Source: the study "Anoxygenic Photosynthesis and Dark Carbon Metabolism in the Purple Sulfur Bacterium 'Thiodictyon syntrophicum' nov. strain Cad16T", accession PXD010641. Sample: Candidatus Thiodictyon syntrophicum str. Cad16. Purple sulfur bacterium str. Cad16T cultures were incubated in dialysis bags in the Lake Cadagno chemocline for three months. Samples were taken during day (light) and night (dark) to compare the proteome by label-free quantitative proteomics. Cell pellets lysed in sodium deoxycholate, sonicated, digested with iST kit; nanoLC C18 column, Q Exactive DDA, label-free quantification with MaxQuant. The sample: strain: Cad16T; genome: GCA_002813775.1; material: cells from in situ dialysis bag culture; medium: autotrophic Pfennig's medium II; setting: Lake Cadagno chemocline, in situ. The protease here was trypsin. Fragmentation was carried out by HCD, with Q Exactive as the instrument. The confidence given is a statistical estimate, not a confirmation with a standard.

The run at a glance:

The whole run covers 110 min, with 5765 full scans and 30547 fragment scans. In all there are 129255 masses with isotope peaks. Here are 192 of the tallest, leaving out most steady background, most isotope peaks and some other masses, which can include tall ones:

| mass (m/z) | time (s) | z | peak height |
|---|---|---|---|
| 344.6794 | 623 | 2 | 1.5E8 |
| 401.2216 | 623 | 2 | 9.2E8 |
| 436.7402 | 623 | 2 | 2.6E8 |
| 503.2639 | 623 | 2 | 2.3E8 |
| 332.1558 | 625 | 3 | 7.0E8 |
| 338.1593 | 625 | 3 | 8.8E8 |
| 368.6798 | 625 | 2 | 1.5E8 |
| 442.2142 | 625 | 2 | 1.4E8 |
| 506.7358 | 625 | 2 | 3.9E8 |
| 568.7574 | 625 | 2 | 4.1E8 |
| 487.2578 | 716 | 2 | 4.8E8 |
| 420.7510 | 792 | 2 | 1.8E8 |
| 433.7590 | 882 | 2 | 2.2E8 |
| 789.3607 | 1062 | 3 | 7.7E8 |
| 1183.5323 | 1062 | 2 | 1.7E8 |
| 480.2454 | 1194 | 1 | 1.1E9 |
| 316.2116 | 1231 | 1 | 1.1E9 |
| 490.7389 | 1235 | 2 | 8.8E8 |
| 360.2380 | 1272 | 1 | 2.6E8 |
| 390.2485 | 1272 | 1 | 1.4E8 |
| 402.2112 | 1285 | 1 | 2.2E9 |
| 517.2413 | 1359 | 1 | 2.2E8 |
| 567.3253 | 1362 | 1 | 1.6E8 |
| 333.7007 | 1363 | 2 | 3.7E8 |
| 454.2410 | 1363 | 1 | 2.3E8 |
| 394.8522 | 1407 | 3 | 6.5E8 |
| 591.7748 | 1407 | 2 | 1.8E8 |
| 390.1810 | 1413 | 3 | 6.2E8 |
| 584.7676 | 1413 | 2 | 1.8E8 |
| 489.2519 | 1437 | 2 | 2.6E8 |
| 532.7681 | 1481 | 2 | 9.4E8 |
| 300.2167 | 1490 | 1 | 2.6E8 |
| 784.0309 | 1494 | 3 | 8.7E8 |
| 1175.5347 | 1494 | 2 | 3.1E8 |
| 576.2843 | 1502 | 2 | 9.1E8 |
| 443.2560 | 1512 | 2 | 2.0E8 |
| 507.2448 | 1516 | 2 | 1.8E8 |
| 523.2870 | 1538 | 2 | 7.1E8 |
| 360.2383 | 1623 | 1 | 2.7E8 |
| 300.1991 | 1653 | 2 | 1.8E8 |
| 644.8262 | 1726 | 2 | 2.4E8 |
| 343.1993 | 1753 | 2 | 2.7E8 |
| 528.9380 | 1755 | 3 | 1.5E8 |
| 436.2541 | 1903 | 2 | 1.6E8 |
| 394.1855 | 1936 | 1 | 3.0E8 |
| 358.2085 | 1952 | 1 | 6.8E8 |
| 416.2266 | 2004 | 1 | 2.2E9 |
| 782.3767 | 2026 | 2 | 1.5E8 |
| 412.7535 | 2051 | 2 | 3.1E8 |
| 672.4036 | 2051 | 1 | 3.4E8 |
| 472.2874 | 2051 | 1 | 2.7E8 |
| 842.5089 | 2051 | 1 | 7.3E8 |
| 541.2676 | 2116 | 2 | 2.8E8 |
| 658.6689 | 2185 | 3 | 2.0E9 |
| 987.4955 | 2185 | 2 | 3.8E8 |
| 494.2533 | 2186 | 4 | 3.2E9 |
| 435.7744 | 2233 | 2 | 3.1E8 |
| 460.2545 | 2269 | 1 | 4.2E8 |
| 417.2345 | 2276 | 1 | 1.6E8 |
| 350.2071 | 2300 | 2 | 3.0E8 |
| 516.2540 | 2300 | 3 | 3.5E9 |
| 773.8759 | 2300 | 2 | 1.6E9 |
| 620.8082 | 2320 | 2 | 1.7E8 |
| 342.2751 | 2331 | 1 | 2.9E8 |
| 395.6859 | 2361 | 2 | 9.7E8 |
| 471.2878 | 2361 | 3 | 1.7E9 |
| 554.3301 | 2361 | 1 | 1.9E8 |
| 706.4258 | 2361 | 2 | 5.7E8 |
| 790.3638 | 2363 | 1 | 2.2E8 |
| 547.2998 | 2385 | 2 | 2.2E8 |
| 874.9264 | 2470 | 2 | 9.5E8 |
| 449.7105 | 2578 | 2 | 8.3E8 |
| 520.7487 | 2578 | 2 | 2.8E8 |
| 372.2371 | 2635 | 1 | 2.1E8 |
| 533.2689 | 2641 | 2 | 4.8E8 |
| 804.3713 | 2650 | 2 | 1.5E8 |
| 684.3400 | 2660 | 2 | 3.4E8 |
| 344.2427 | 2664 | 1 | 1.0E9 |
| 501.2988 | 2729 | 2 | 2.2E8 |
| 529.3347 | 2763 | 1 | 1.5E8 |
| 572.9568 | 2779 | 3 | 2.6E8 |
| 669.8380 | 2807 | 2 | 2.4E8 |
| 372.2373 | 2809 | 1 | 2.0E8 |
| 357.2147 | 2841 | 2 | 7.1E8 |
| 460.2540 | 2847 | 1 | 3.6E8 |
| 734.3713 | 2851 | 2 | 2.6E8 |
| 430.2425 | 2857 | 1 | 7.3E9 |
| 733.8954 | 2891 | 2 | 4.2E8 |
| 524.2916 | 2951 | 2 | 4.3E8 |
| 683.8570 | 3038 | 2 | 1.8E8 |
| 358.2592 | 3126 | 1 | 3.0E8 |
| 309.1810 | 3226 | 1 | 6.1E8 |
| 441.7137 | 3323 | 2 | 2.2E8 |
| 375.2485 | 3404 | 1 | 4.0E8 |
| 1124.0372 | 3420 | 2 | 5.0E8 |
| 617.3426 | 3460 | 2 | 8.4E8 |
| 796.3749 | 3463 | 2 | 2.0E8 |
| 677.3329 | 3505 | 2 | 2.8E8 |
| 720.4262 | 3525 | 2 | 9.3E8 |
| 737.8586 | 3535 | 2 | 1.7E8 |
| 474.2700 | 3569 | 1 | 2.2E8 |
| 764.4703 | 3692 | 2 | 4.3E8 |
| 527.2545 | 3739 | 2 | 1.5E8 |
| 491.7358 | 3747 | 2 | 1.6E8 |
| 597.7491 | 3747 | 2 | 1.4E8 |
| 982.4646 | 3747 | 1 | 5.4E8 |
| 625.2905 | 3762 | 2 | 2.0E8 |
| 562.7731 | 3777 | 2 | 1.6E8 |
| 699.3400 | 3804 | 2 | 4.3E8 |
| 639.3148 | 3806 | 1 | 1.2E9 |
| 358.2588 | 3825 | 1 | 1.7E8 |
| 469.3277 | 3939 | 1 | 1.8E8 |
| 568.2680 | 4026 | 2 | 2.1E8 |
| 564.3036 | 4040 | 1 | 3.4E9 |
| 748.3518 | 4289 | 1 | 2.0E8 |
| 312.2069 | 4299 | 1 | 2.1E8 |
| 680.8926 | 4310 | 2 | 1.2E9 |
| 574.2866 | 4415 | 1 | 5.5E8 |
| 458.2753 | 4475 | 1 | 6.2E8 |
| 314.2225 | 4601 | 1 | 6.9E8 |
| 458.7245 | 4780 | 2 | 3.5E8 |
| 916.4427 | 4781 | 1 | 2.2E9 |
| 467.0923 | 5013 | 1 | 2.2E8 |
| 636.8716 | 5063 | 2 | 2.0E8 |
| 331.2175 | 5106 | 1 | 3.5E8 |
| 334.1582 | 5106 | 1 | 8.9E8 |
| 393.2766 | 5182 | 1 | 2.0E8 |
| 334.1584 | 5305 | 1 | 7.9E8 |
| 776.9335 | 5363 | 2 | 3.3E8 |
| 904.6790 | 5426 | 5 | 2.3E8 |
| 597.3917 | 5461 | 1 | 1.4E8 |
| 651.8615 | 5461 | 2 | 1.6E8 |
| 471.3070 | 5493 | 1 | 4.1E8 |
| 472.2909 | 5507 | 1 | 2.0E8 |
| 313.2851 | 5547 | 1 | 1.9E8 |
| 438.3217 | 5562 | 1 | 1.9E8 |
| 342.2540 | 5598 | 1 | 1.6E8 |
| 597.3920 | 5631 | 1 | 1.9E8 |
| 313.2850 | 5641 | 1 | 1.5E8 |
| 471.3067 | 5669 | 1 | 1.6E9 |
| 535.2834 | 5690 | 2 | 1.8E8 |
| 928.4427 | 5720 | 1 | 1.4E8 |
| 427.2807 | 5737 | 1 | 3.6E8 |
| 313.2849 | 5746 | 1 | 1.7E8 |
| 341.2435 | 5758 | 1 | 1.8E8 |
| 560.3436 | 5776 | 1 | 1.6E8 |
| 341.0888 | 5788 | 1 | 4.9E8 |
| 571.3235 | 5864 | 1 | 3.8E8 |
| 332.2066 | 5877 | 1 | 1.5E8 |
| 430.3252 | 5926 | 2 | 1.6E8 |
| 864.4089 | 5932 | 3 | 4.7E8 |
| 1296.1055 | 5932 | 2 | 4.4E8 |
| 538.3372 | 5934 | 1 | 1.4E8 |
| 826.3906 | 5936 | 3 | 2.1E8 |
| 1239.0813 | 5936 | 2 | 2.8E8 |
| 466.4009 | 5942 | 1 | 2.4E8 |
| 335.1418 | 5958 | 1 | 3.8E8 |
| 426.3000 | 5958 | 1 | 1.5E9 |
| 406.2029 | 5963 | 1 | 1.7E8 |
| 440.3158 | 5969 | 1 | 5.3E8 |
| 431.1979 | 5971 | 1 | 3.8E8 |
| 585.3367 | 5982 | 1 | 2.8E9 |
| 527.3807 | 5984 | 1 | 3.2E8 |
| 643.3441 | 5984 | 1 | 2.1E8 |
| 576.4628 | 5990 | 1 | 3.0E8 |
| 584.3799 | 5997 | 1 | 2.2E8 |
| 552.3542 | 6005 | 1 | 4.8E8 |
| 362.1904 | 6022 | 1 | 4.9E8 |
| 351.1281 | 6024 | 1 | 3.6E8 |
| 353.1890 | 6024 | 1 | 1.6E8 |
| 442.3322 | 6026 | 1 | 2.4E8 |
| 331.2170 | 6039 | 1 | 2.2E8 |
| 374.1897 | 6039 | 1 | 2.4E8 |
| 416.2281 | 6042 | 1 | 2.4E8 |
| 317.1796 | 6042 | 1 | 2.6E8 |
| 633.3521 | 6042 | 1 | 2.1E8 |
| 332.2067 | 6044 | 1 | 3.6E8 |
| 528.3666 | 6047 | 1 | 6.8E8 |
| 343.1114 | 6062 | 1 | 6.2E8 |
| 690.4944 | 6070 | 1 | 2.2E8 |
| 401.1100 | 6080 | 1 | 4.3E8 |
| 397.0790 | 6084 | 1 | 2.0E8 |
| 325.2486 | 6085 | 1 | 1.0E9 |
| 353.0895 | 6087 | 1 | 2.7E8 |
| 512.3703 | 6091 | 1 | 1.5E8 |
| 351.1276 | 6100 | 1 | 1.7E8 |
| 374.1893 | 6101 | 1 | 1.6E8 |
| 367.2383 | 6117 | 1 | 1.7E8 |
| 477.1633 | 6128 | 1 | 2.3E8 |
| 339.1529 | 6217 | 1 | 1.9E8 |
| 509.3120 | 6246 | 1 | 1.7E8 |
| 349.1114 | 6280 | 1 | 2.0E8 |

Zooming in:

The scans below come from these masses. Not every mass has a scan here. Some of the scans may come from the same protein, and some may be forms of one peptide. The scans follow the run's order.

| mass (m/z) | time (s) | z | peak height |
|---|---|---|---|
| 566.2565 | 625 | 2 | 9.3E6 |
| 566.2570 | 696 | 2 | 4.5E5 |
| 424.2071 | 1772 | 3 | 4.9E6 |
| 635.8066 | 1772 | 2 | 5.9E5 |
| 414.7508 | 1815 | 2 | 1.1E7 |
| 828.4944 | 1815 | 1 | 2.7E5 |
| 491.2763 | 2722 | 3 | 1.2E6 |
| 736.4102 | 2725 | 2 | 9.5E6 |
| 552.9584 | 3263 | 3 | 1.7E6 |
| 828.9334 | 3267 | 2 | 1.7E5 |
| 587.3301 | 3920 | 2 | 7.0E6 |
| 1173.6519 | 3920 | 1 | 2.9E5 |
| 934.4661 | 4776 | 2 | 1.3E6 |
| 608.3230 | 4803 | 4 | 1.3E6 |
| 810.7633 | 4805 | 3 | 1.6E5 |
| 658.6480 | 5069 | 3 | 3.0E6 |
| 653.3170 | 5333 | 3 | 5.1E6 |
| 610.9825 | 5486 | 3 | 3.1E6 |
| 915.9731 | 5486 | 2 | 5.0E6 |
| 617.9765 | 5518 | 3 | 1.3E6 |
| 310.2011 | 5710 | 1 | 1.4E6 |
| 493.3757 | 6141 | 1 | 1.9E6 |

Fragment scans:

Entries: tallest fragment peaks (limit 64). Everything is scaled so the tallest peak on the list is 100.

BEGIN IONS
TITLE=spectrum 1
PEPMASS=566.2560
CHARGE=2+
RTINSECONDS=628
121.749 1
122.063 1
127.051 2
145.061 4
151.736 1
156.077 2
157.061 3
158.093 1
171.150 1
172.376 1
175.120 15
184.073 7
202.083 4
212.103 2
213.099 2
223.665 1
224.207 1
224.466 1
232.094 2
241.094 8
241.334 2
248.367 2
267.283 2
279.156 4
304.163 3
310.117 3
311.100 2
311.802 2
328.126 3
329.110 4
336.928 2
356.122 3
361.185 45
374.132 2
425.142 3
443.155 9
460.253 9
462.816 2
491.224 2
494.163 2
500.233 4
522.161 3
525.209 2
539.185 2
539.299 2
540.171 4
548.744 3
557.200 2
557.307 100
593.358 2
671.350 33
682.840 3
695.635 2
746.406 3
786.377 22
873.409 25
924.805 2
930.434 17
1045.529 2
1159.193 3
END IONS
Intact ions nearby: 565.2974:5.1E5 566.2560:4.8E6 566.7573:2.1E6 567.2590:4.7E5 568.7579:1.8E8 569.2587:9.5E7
Top hit: GGSGSDNPVGER
Estimated confidence: 99%
Peak labels:
mz,ion
127.051,internal-GS-H2O
145.061,internal-GS
158.093,y1-NH3
175.120,y1
184.073,b3-H2O
202.083,b3
212.103,internal-NP
232.094,internal-SGS
241.094,b4-H2O
304.163,y2
328.126,b5-H2O
361.185,y3
374.132,internal-GSDN
443.155,b6-H2O
460.253,y4
500.233,y10-H2O^2
539.299,y5-H2O
557.200,b7-H2O
557.307,y5
671.350,y6
786.377,y7
873.409,y8
930.434,y9

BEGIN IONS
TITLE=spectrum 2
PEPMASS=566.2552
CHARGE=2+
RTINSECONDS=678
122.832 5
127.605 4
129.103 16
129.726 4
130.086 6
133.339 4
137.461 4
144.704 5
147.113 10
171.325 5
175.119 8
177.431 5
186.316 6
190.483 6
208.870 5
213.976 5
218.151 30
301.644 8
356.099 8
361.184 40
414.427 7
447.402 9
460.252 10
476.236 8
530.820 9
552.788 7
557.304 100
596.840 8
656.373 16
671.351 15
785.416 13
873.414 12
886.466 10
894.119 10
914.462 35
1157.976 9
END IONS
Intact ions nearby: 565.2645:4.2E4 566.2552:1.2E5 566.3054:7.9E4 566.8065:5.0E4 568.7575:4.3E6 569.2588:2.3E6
The same precursor as scan 1. Shared peaks include scan 1's y1, y3, y4, y5, y6 and y8.
Top hit: GGSGSDNPVGER
Estimated confidence: 99%
Peak labels:
mz,ion
175.119,y1
361.184,y3
460.252,y4
557.304,y5
671.351,y6
873.414,y8
Probable second peptide in the scan: RASEIVEEAK/2 at m/z 566.30, with y1 147.113, y2 218.151, y4 476.236, b6 656.373, b7 785.416, b8 914.462

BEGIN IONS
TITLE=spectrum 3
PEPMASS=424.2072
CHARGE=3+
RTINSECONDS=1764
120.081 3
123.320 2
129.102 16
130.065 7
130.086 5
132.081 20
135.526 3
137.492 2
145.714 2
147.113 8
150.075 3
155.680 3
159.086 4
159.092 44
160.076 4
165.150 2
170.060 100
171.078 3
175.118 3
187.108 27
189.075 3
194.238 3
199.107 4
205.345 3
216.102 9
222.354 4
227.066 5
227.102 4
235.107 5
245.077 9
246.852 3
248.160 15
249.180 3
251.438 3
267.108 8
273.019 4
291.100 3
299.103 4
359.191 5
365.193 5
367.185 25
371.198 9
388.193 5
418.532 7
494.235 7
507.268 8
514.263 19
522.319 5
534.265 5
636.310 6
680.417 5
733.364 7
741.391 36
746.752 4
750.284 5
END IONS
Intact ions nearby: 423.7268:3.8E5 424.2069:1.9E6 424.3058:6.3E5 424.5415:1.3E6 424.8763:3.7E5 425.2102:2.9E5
Top hit: WEDVGGLHETK
Estimated confidence: 90%
Peak labels:
mz,ion
129.102,y1-H2O
130.086,y1-NH3
147.113,y1
159.092,imm W
248.160,y2
359.191,y3-H2O
365.193,internal-GGLH
371.198,y7^2
418.532,prec-NH3^3
514.263,y4
741.391,y7

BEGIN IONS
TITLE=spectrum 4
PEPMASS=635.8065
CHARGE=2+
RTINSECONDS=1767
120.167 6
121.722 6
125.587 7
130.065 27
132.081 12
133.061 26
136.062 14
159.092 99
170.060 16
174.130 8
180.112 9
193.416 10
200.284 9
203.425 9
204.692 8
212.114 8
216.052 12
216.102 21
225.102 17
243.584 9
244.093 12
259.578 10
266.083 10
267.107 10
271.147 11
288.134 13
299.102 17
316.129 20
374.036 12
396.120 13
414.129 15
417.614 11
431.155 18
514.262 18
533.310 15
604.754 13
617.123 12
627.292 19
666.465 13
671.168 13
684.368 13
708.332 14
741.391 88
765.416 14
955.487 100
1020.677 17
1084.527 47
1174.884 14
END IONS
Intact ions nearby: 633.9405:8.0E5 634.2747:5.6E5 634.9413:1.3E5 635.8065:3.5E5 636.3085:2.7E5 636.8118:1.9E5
Top hit: WEDVGGLHETK
Estimated confidence: 99%
Peak labels:
mz,ion
159.092,imm W
267.107,internal-HE
288.134,a2
316.129,b2
431.155,b3
514.262,y4
627.292,prec-NH3^2
684.368,y6
741.391,y7
955.487,y9
1084.527,y10

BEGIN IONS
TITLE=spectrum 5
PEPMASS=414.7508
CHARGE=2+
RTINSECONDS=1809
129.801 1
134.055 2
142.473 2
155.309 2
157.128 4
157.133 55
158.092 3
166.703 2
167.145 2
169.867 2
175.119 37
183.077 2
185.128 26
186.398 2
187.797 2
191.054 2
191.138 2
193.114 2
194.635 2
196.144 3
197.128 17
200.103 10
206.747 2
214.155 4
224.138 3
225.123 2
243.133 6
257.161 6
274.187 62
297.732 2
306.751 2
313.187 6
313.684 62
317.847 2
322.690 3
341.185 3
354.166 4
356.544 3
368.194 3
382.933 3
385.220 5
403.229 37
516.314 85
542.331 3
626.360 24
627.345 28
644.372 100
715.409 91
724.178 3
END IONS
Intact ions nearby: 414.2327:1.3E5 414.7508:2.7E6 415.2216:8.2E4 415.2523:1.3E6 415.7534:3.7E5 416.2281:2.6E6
Top hit: LAQLEVR
Estimated confidence: 99%
Peak labels:
mz,ion
157.133,a2
158.092,y1-NH3
175.119,y1
185.128,b2
200.103,internal-AQ
225.123,internal-LE-H2O
243.133,internal-LE
257.161,y2-NH3
274.187,y2
313.187,b3
313.684,y5-H2O^2
322.690,y5^2
385.220,y3-H2O
403.229,y3
516.314,y4
626.360,y5-H2O
627.345,y5-NH3
644.372,y5
715.409,y6

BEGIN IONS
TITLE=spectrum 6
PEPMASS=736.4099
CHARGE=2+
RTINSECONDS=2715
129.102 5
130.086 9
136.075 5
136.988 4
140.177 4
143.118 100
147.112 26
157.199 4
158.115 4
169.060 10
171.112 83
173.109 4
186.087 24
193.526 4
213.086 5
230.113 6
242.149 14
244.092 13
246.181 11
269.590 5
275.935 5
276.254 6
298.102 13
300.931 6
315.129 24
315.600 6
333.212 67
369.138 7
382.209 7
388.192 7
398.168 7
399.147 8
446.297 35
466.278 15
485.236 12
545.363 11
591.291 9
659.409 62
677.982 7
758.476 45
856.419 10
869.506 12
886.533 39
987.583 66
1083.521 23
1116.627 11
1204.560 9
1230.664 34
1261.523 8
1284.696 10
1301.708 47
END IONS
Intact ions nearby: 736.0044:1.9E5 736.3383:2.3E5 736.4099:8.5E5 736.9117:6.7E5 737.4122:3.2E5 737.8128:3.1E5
Top hit: AVANETQVNVISVK
Estimated confidence: 99%
Peak labels:
mz,ion
129.102,y1-H2O
130.086,y1-NH3
143.118,a2
147.112,y1
171.112,b2
186.087,internal-AN
230.113,internal-TQ
242.149,b3
244.092,internal-NE
246.181,y2
315.129,internal-ANE
333.212,y3
446.297,y4
485.236,b5
545.363,y5
659.409,y6
758.476,y7
869.506,y8-NH3
886.533,y8
987.583,y9
1116.627,y10
1230.664,y11
1301.708,y12

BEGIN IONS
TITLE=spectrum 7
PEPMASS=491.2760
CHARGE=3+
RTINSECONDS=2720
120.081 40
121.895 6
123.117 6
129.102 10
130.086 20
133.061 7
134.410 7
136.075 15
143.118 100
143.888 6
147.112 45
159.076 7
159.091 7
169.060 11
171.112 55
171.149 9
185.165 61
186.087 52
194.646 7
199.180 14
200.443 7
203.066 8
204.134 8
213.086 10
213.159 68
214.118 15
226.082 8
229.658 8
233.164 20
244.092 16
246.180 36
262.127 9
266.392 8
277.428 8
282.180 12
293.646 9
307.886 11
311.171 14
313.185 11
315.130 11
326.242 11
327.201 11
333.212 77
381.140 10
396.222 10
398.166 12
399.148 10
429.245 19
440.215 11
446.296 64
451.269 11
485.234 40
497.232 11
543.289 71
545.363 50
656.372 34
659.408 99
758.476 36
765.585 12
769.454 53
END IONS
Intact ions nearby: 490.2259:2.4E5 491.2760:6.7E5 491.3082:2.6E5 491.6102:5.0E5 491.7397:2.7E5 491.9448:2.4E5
Same neutral mass as scan 6, in a different charge state and at about the same time. The peaks in common include that scan's b5, y1, y2, y3, y4, y5, y6 and y7.
Top hit: AVANETQVNVISVK
Estimated confidence: 99%
Peak labels:
mz,ion
129.102,y1-H2O
130.086,y1-NH3
143.118,a2
147.112,y1
171.112,b2
186.087,internal-AN
214.118,internal-VN
226.082,internal-NE-H2O
244.092,internal-NE
246.180,y2
313.185,internal-VNV
315.130,internal-ANE
327.201,internal-NVI
333.212,y3
446.296,y4
485.234,b5
545.363,y5
659.408,y6
758.476,y7
Probable second peptide in the scan: VILLGGPGAGK/2 at m/z 491.31, with y2 204.134, b2 213.159, b3 326.242, y5 429.245, y7 543.289, y8 656.372, y9 769.454

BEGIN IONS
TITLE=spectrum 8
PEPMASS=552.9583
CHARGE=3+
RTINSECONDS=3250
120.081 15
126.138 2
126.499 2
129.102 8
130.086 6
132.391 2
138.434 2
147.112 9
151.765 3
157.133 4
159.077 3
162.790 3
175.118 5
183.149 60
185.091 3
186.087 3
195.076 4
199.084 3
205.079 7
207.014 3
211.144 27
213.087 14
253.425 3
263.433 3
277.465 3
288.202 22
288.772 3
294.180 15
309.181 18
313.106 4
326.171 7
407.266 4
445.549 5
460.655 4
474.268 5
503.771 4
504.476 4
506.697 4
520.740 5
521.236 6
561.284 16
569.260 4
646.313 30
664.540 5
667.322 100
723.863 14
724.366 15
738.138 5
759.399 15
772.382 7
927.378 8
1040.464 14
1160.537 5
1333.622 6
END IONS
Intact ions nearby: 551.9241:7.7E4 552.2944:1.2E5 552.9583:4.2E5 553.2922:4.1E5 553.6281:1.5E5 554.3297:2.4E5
Top hit: IPLPDDEGRQEIFK
Estimated confidence: 99%
Peak labels:
mz,ion
120.081,imm F
129.102,y1-H2O
130.086,y1-NH3
147.112,y1
183.149,a2
185.091,internal-PD-CO
211.144,b2
213.087,internal-PD
294.180,y2
326.171,internal-LPD
407.266,y3
503.771,y8^2
561.284,b10^2
667.322,y11^2
723.863,y12^2
724.366,y12^2 isotope
772.382,y13^2
1333.622,y11

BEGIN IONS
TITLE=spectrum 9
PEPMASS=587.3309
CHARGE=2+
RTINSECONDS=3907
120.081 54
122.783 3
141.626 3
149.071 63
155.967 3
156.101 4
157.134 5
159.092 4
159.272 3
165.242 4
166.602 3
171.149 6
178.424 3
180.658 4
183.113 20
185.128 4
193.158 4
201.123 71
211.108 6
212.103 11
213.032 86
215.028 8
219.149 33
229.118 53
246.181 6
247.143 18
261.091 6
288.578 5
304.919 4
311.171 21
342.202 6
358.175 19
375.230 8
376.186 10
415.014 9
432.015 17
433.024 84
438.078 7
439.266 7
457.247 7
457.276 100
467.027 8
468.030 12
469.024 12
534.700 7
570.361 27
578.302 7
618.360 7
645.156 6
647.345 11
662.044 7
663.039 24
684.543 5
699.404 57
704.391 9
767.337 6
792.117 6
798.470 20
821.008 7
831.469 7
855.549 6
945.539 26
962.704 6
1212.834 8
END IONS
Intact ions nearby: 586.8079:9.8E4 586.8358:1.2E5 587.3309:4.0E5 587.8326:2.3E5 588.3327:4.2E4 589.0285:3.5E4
Top hit: EVFVEIPNVK
Estimated confidence: 99%
Peak labels:
mz,ion
120.081,imm F
201.123,a2
211.108,b2-H2O
212.103,internal-PN
219.149,internal-VF-CO
229.118,b2
246.181,y2
247.143,internal-VF
311.171,internal-PNV
342.202,internal-VEI
358.175,b3-H2O
376.186,b3
439.266,y4-H2O
457.247,b4-H2O
457.276,y4
570.361,y5
699.404,y6
798.470,y7
945.539,y8

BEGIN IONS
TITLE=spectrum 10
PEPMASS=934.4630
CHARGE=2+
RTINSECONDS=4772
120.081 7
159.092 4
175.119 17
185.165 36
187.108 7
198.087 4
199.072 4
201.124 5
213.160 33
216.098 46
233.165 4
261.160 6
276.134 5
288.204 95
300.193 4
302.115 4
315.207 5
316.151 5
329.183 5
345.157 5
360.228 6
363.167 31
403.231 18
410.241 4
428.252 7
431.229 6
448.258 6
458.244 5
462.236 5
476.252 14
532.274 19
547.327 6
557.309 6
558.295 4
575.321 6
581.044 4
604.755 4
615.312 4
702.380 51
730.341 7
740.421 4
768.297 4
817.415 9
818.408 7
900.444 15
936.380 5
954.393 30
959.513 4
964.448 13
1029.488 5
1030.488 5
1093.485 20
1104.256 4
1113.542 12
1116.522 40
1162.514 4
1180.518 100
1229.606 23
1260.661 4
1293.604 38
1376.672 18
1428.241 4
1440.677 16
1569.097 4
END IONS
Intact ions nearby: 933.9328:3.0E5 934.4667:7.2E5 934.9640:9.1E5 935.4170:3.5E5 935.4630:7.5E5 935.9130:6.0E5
Top hit: VLSQFLSEM[Oxidation]DGIEDLR
Estimated confidence: 99%
Peak labels:
mz,ion
120.081,imm F
175.119,y1
185.165,a2
198.087,internal-SQ-H2O
201.124,internal-LS
213.160,b2
216.098,internal-SQ
233.165,internal-FL-CO
261.160,internal-FL
276.134,internal-QF
288.204,y2
300.193,b3
329.183,internal-LSQ
345.157,internal-SQF-H2O
363.167,internal-SQF
403.231,y3
410.241,b4-H2O
428.252,b4
476.252,internal-LSQF
532.274,y4
547.327,a5
557.309,b5-H2O
558.295,b5-NH3
575.321,b5
702.380,y6
817.415,y7
900.444,y8-CH4SO
964.448,y8
1029.488,y9-CH4SO
1030.488,y9-CH4SO isotope
1093.485,y9
1116.522,y10-CH4SO
1162.514,y10-H2O
1180.518,y10
1229.606,y11-CH4SO
1293.604,y11
1376.672,y12-CH4SO
1440.677,y12

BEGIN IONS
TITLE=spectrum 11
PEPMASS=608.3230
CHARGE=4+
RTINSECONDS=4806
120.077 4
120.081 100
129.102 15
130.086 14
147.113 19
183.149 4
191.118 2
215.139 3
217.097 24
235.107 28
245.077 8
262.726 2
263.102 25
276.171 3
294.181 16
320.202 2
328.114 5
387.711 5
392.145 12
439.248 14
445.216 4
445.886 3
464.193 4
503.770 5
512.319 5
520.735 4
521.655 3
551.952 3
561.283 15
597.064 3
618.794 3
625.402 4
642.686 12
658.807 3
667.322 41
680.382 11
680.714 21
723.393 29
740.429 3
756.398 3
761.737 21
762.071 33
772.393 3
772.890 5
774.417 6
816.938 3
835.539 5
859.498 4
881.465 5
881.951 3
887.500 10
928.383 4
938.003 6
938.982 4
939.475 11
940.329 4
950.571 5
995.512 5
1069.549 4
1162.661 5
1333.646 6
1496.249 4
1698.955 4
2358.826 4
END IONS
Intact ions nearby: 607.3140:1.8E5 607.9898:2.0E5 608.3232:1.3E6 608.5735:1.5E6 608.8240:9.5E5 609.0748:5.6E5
Compared with scan 8, this peptide measures about 773.41 Da heavier. Shared peaks include scan 8's y1, y2, y8^2, y11, y11^2 and y13^2.
Top hit: FDEIIRIPLPDDEGRQEIFK
Estimated confidence: 99%
Peak labels:
mz,ion
120.081,imm F
129.102,y1-H2O
130.086,y1-NH3
147.113,y1
235.107,a2
245.077,internal-DE
263.102,b2
276.171,y2-H2O
294.181,y2
328.114,internal-PDD
387.711,b6^2
392.145,b3
439.248,y7^2
445.216,y11^3
503.770,y8^2
512.319,internal-EIIR
561.283,y9^2
618.794,y10^2
642.686,y16^3
658.807,y11-NH3^2
667.322,y11^2
680.382,y17^3
680.714,y17^3 isotope
723.393,y18^3
756.398,b6-H2O
761.737,y19^3
762.071,y19^3 isotope
772.393,y13^2
772.890,y13^2 isotope
774.417,b6
859.498,a7
887.500,b7
938.982,b16-H2O^2
939.475,b16-NH3^2
1333.646,y11

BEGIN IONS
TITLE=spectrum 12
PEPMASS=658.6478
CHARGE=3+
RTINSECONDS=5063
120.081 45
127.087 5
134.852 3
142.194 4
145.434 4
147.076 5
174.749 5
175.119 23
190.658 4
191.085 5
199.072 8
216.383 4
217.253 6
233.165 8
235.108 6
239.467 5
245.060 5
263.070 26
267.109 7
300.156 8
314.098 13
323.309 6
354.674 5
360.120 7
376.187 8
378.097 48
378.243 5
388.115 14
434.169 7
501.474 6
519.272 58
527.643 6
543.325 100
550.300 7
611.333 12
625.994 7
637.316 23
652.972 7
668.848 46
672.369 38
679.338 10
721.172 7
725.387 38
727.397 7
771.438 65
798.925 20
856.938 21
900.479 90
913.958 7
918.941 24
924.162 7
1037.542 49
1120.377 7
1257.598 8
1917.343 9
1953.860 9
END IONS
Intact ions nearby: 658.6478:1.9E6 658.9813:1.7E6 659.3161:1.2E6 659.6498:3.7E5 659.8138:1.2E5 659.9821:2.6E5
Top hit: M[Oxidation]DDFLDALHEVEPSAIR
Estimated confidence: 99%
Peak labels:
mz,ion
120.081,imm F
175.119,y1
199.072,b2-CH4SO
245.060,b2-H2O
263.070,b2
267.109,internal-HE
300.156,internal-LDA
314.098,b3-CH4SO
376.187,internal-DFL
378.097,b3
519.272,y9^2
543.325,y5
611.333,y11^2
637.316,prec-CH4SO^3
652.972,prec-NH3^3
668.848,y12^2
672.369,y6
725.387,y13^2
771.438,y7
798.925,y14^2
900.479,y8
913.958,y16^2
1037.542,y9

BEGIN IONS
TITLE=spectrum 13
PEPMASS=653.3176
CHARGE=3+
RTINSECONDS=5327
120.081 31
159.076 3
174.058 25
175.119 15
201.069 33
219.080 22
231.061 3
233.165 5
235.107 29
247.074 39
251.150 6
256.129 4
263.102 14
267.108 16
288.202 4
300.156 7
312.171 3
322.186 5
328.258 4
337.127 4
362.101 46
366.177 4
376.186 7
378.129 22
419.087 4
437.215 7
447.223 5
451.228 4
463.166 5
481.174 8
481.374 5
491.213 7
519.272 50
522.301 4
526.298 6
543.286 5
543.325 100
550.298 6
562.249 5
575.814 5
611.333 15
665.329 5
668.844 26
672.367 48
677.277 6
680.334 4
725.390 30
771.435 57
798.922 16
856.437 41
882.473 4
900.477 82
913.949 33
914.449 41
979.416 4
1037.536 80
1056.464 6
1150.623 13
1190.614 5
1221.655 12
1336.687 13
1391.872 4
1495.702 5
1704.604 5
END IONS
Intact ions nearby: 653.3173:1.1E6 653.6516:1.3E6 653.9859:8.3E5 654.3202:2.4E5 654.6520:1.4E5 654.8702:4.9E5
Against scan 12, the neutral mass is about 15.99 Da lighter. Shared peaks include scan 12's y8, y9, y9^2, y11^2, y12^2, y13^2, y14^2 and y16^2. Shifted by that mass: scan 12's b2 to 247.074, b3 to 362.101.
Top hit: MDDFLDALHEVEPSAIR
Estimated confidence: 99%
Peak labels:
mz,ion
120.081,imm F
159.076,internal-SA
175.119,y1
219.080,a2
231.061,internal-DD
235.107,internal-DF-CO
247.074,b2
251.150,internal-LH
256.129,internal-PSA
263.102,internal-DF
267.108,internal-HE
288.202,y2
300.156,internal-LDA
322.186,internal-ALH
362.101,b3
366.177,internal-HEV
376.186,internal-DFL
378.129,internal-DDF
437.215,internal-DALH
447.223,internal-FLDA
451.228,internal-ALHE
491.213,internal-DDFL
519.272,y9^2
526.298,y5-NH3
543.325,y5
575.814,y10^2
611.333,y11^2
668.844,y12^2
672.367,y6
725.390,y13^2
771.435,y7
798.922,y14^2
856.437,y15^2
882.473,y8-H2O
900.477,y8
913.949,y16^2
914.449,y16^2 isotope
1037.536,y9
1150.623,y10
1221.655,y11
1336.687,y12

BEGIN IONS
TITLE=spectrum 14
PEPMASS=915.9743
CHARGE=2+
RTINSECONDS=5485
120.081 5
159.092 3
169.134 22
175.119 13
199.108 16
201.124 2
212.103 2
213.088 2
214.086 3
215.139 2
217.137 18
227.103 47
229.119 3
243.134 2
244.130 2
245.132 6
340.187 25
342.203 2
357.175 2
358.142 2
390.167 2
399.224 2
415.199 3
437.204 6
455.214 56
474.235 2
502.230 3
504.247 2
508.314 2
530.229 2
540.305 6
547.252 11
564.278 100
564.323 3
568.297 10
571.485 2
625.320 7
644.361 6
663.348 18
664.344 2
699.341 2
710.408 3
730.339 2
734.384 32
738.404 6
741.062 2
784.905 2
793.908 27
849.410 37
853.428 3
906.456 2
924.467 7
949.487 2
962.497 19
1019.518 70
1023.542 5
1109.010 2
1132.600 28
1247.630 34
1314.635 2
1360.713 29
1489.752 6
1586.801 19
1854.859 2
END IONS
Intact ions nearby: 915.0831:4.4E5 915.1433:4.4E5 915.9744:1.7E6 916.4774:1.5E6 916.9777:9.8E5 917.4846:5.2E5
Top hit: LMPELDLGLDAVPYER
Estimated confidence: 99%
Peak labels:
mz,ion
175.119,y1
199.108,internal-PE-CO
201.124,internal-LD-CO
215.139,internal-EL-CO
217.137,a2
227.103,internal-PE
229.119,internal-LD
243.134,internal-EL
245.132,b2
340.187,internal-PEL
342.203,internal-LDL
357.175,internal-GLDA
358.142,internal-MPE
390.167,internal-PYE
399.224,internal-LDLG
455.214,internal-PELD
547.252,y4-NH3
564.278,y4
568.297,internal-PELDL
625.320,internal-PELDLG
663.348,y5
699.341,b6
734.384,y6
784.905,y14-H2O^2
793.908,y14^2
849.410,y7
962.497,y8
1019.518,y9
1132.600,y10
1247.630,y11
1360.713,y12
1489.752,y13
1586.801,y14

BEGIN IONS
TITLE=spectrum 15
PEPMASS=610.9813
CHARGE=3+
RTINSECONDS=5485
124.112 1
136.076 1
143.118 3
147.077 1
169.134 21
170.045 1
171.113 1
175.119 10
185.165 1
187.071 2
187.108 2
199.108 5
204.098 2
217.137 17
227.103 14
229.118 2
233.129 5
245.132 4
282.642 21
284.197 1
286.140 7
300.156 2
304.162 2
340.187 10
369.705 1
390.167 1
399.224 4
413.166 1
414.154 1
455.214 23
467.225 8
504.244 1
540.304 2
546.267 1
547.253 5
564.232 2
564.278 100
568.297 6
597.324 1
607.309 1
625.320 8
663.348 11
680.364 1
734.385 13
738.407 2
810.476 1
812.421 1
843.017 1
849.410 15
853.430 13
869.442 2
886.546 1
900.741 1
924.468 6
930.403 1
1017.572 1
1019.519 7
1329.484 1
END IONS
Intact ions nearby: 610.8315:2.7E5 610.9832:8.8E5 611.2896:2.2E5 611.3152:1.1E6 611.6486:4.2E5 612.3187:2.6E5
Same neutral mass as scan 14, at another charge and at about the same time. The peaks in common include scan 14's b2, y1, y4, y5, y6, y7 and y9.
Top hit: LMPELDLGLDAVPYER
Estimated confidence: 99%
Peak labels:
mz,ion
136.076,imm Y
143.118,internal-LG-CO
171.113,internal-LG
175.119,y1
187.071,internal-DA
199.108,internal-PE-CO
217.137,a2
227.103,internal-PE
229.118,internal-LD
245.132,b2
282.642,y4^2
284.197,internal-LGL
286.140,internal-DLG
300.156,internal-LDA
304.162,y2
340.187,internal-PEL
390.167,internal-PYE
399.224,internal-LDLG
455.214,internal-PELD
467.225,y3
546.267,y4-H2O
547.253,y4-NH3
564.278,y4
568.297,internal-PELDL
625.320,internal-PELDLG
663.348,y5
734.385,y6
812.421,b7
849.410,y7
869.442,b8
1019.519,y9

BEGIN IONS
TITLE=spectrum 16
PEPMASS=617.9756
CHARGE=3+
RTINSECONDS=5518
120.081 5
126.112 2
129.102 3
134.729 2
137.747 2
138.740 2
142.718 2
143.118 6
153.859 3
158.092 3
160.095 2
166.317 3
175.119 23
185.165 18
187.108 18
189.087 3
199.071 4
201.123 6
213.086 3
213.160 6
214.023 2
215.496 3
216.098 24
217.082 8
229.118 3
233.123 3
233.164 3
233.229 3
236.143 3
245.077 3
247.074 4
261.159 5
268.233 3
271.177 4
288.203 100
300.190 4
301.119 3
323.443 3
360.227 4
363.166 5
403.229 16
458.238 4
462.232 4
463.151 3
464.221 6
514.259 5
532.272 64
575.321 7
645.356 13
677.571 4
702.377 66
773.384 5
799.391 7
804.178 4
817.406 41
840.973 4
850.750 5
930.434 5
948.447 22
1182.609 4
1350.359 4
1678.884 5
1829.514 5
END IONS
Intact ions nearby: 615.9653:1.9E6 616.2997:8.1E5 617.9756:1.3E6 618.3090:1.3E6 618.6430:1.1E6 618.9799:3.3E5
Against scan 10, the neutral mass is about 16.01 Da lighter. The peaks in common include that scan's b3, b5, y1, y2, y3, y4, y6 and y7. Shifted by that mass: that scan's y8 to 948.447.
Top hit: VLSQFLSEMDGIEDLR
Estimated confidence: 99%
Peak labels:
mz,ion
120.081,imm F
158.092,y1-NH3
175.119,y1
185.165,a2
189.087,internal-SE-CO
199.071,internal-SE-H2O
201.123,internal-LS
213.160,b2
216.098,internal-SQ
217.082,internal-SE
229.118,internal-DL
233.164,internal-FL-CO
245.077,internal-ED
247.074,internal-MD
261.159,internal-FL
271.177,y2-NH3
288.203,y2
300.190,b3
363.166,internal-SQF
403.229,y3
463.151,internal-SEMD
514.259,y4-H2O
532.272,y4
575.321,b5
645.356,y5
702.377,y6
799.391,y7-H2O
817.406,y7
930.434,y8-H2O
948.447,y8

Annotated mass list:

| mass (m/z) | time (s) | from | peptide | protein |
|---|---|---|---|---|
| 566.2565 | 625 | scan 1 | GGSGSDNPVGER | AAA family ATPase (A0A2K8U7N7) |
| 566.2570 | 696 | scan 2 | GGSGSDNPVGER | AAA family ATPase (A0A2K8U7N7) |
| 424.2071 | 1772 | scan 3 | WEDVGGLHETK | AAA family ATPase (A0A2K8U7N7) |
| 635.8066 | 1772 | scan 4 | WEDVGGLHETK | AAA family ATPase (A0A2K8U7N7) |
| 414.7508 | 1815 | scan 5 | LAQLEVR | AAA family ATPase (A0A2K8U7N7) |
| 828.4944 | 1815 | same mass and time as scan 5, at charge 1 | LAQLEVR | AAA family ATPase (A0A2K8U7N7) |
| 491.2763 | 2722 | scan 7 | AVANETQVNVISVK | AAA family ATPase (A0A2K8U7N7) |
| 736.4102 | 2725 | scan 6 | AVANETQVNVISVK | AAA family ATPase (A0A2K8U7N7) |
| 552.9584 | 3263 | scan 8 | IPLPDDEGRQEIFK | AAA family ATPase (A0A2K8U7N7) |
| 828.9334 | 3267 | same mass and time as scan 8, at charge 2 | IPLPDDEGRQEIFK | AAA family ATPase (A0A2K8U7N7) |
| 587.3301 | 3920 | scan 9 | EVFVEIPNVK | AAA family ATPase (A0A2K8U7N7) |
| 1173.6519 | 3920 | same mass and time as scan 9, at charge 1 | EVFVEIPNVK | AAA family ATPase (A0A2K8U7N7) |
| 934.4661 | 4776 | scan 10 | VLSQFLSEM[Oxidation]DGIEDLR | AAA family ATPase (A0A2K8U7N7) |
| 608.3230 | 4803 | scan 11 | FDEIIRIPLPDDEGRQEIFK | AAA family ATPase (A0A2K8U7N7) |
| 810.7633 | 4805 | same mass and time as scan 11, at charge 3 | FDEIIRIPLPDDEGRQEIFK | AAA family ATPase (A0A2K8U7N7) |
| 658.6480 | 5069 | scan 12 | M[Oxidation]DDFLDALHEVEPSAIR | AAA family ATPase (A0A2K8U7N7) |
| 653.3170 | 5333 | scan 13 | MDDFLDALHEVEPSAIR | AAA family ATPase (A0A2K8U7N7) |
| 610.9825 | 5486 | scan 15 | LMPELDLGLDAVPYER | AAA family ATPase (A0A2K8U7N7) |
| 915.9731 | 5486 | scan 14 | LMPELDLGLDAVPYER | AAA family ATPase (A0A2K8U7N7) |
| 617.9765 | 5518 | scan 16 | VLSQFLSEMDGIEDLR | AAA family ATPase (A0A2K8U7N7) |
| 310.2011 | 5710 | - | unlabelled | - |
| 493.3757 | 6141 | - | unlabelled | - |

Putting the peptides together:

- Scans 1, 2, 3, 4, 5, 6, 7, 8, 9, 10, 11, 12, 13, 14, 15 and 16: 10 peptides of AAA family ATPase (THSYN_11765, A0A2K8U7N7, Candidatus Thiodictyon). These scans cover residues 406-466, 510-523, 567-594 and 618-637 of its 713 residues.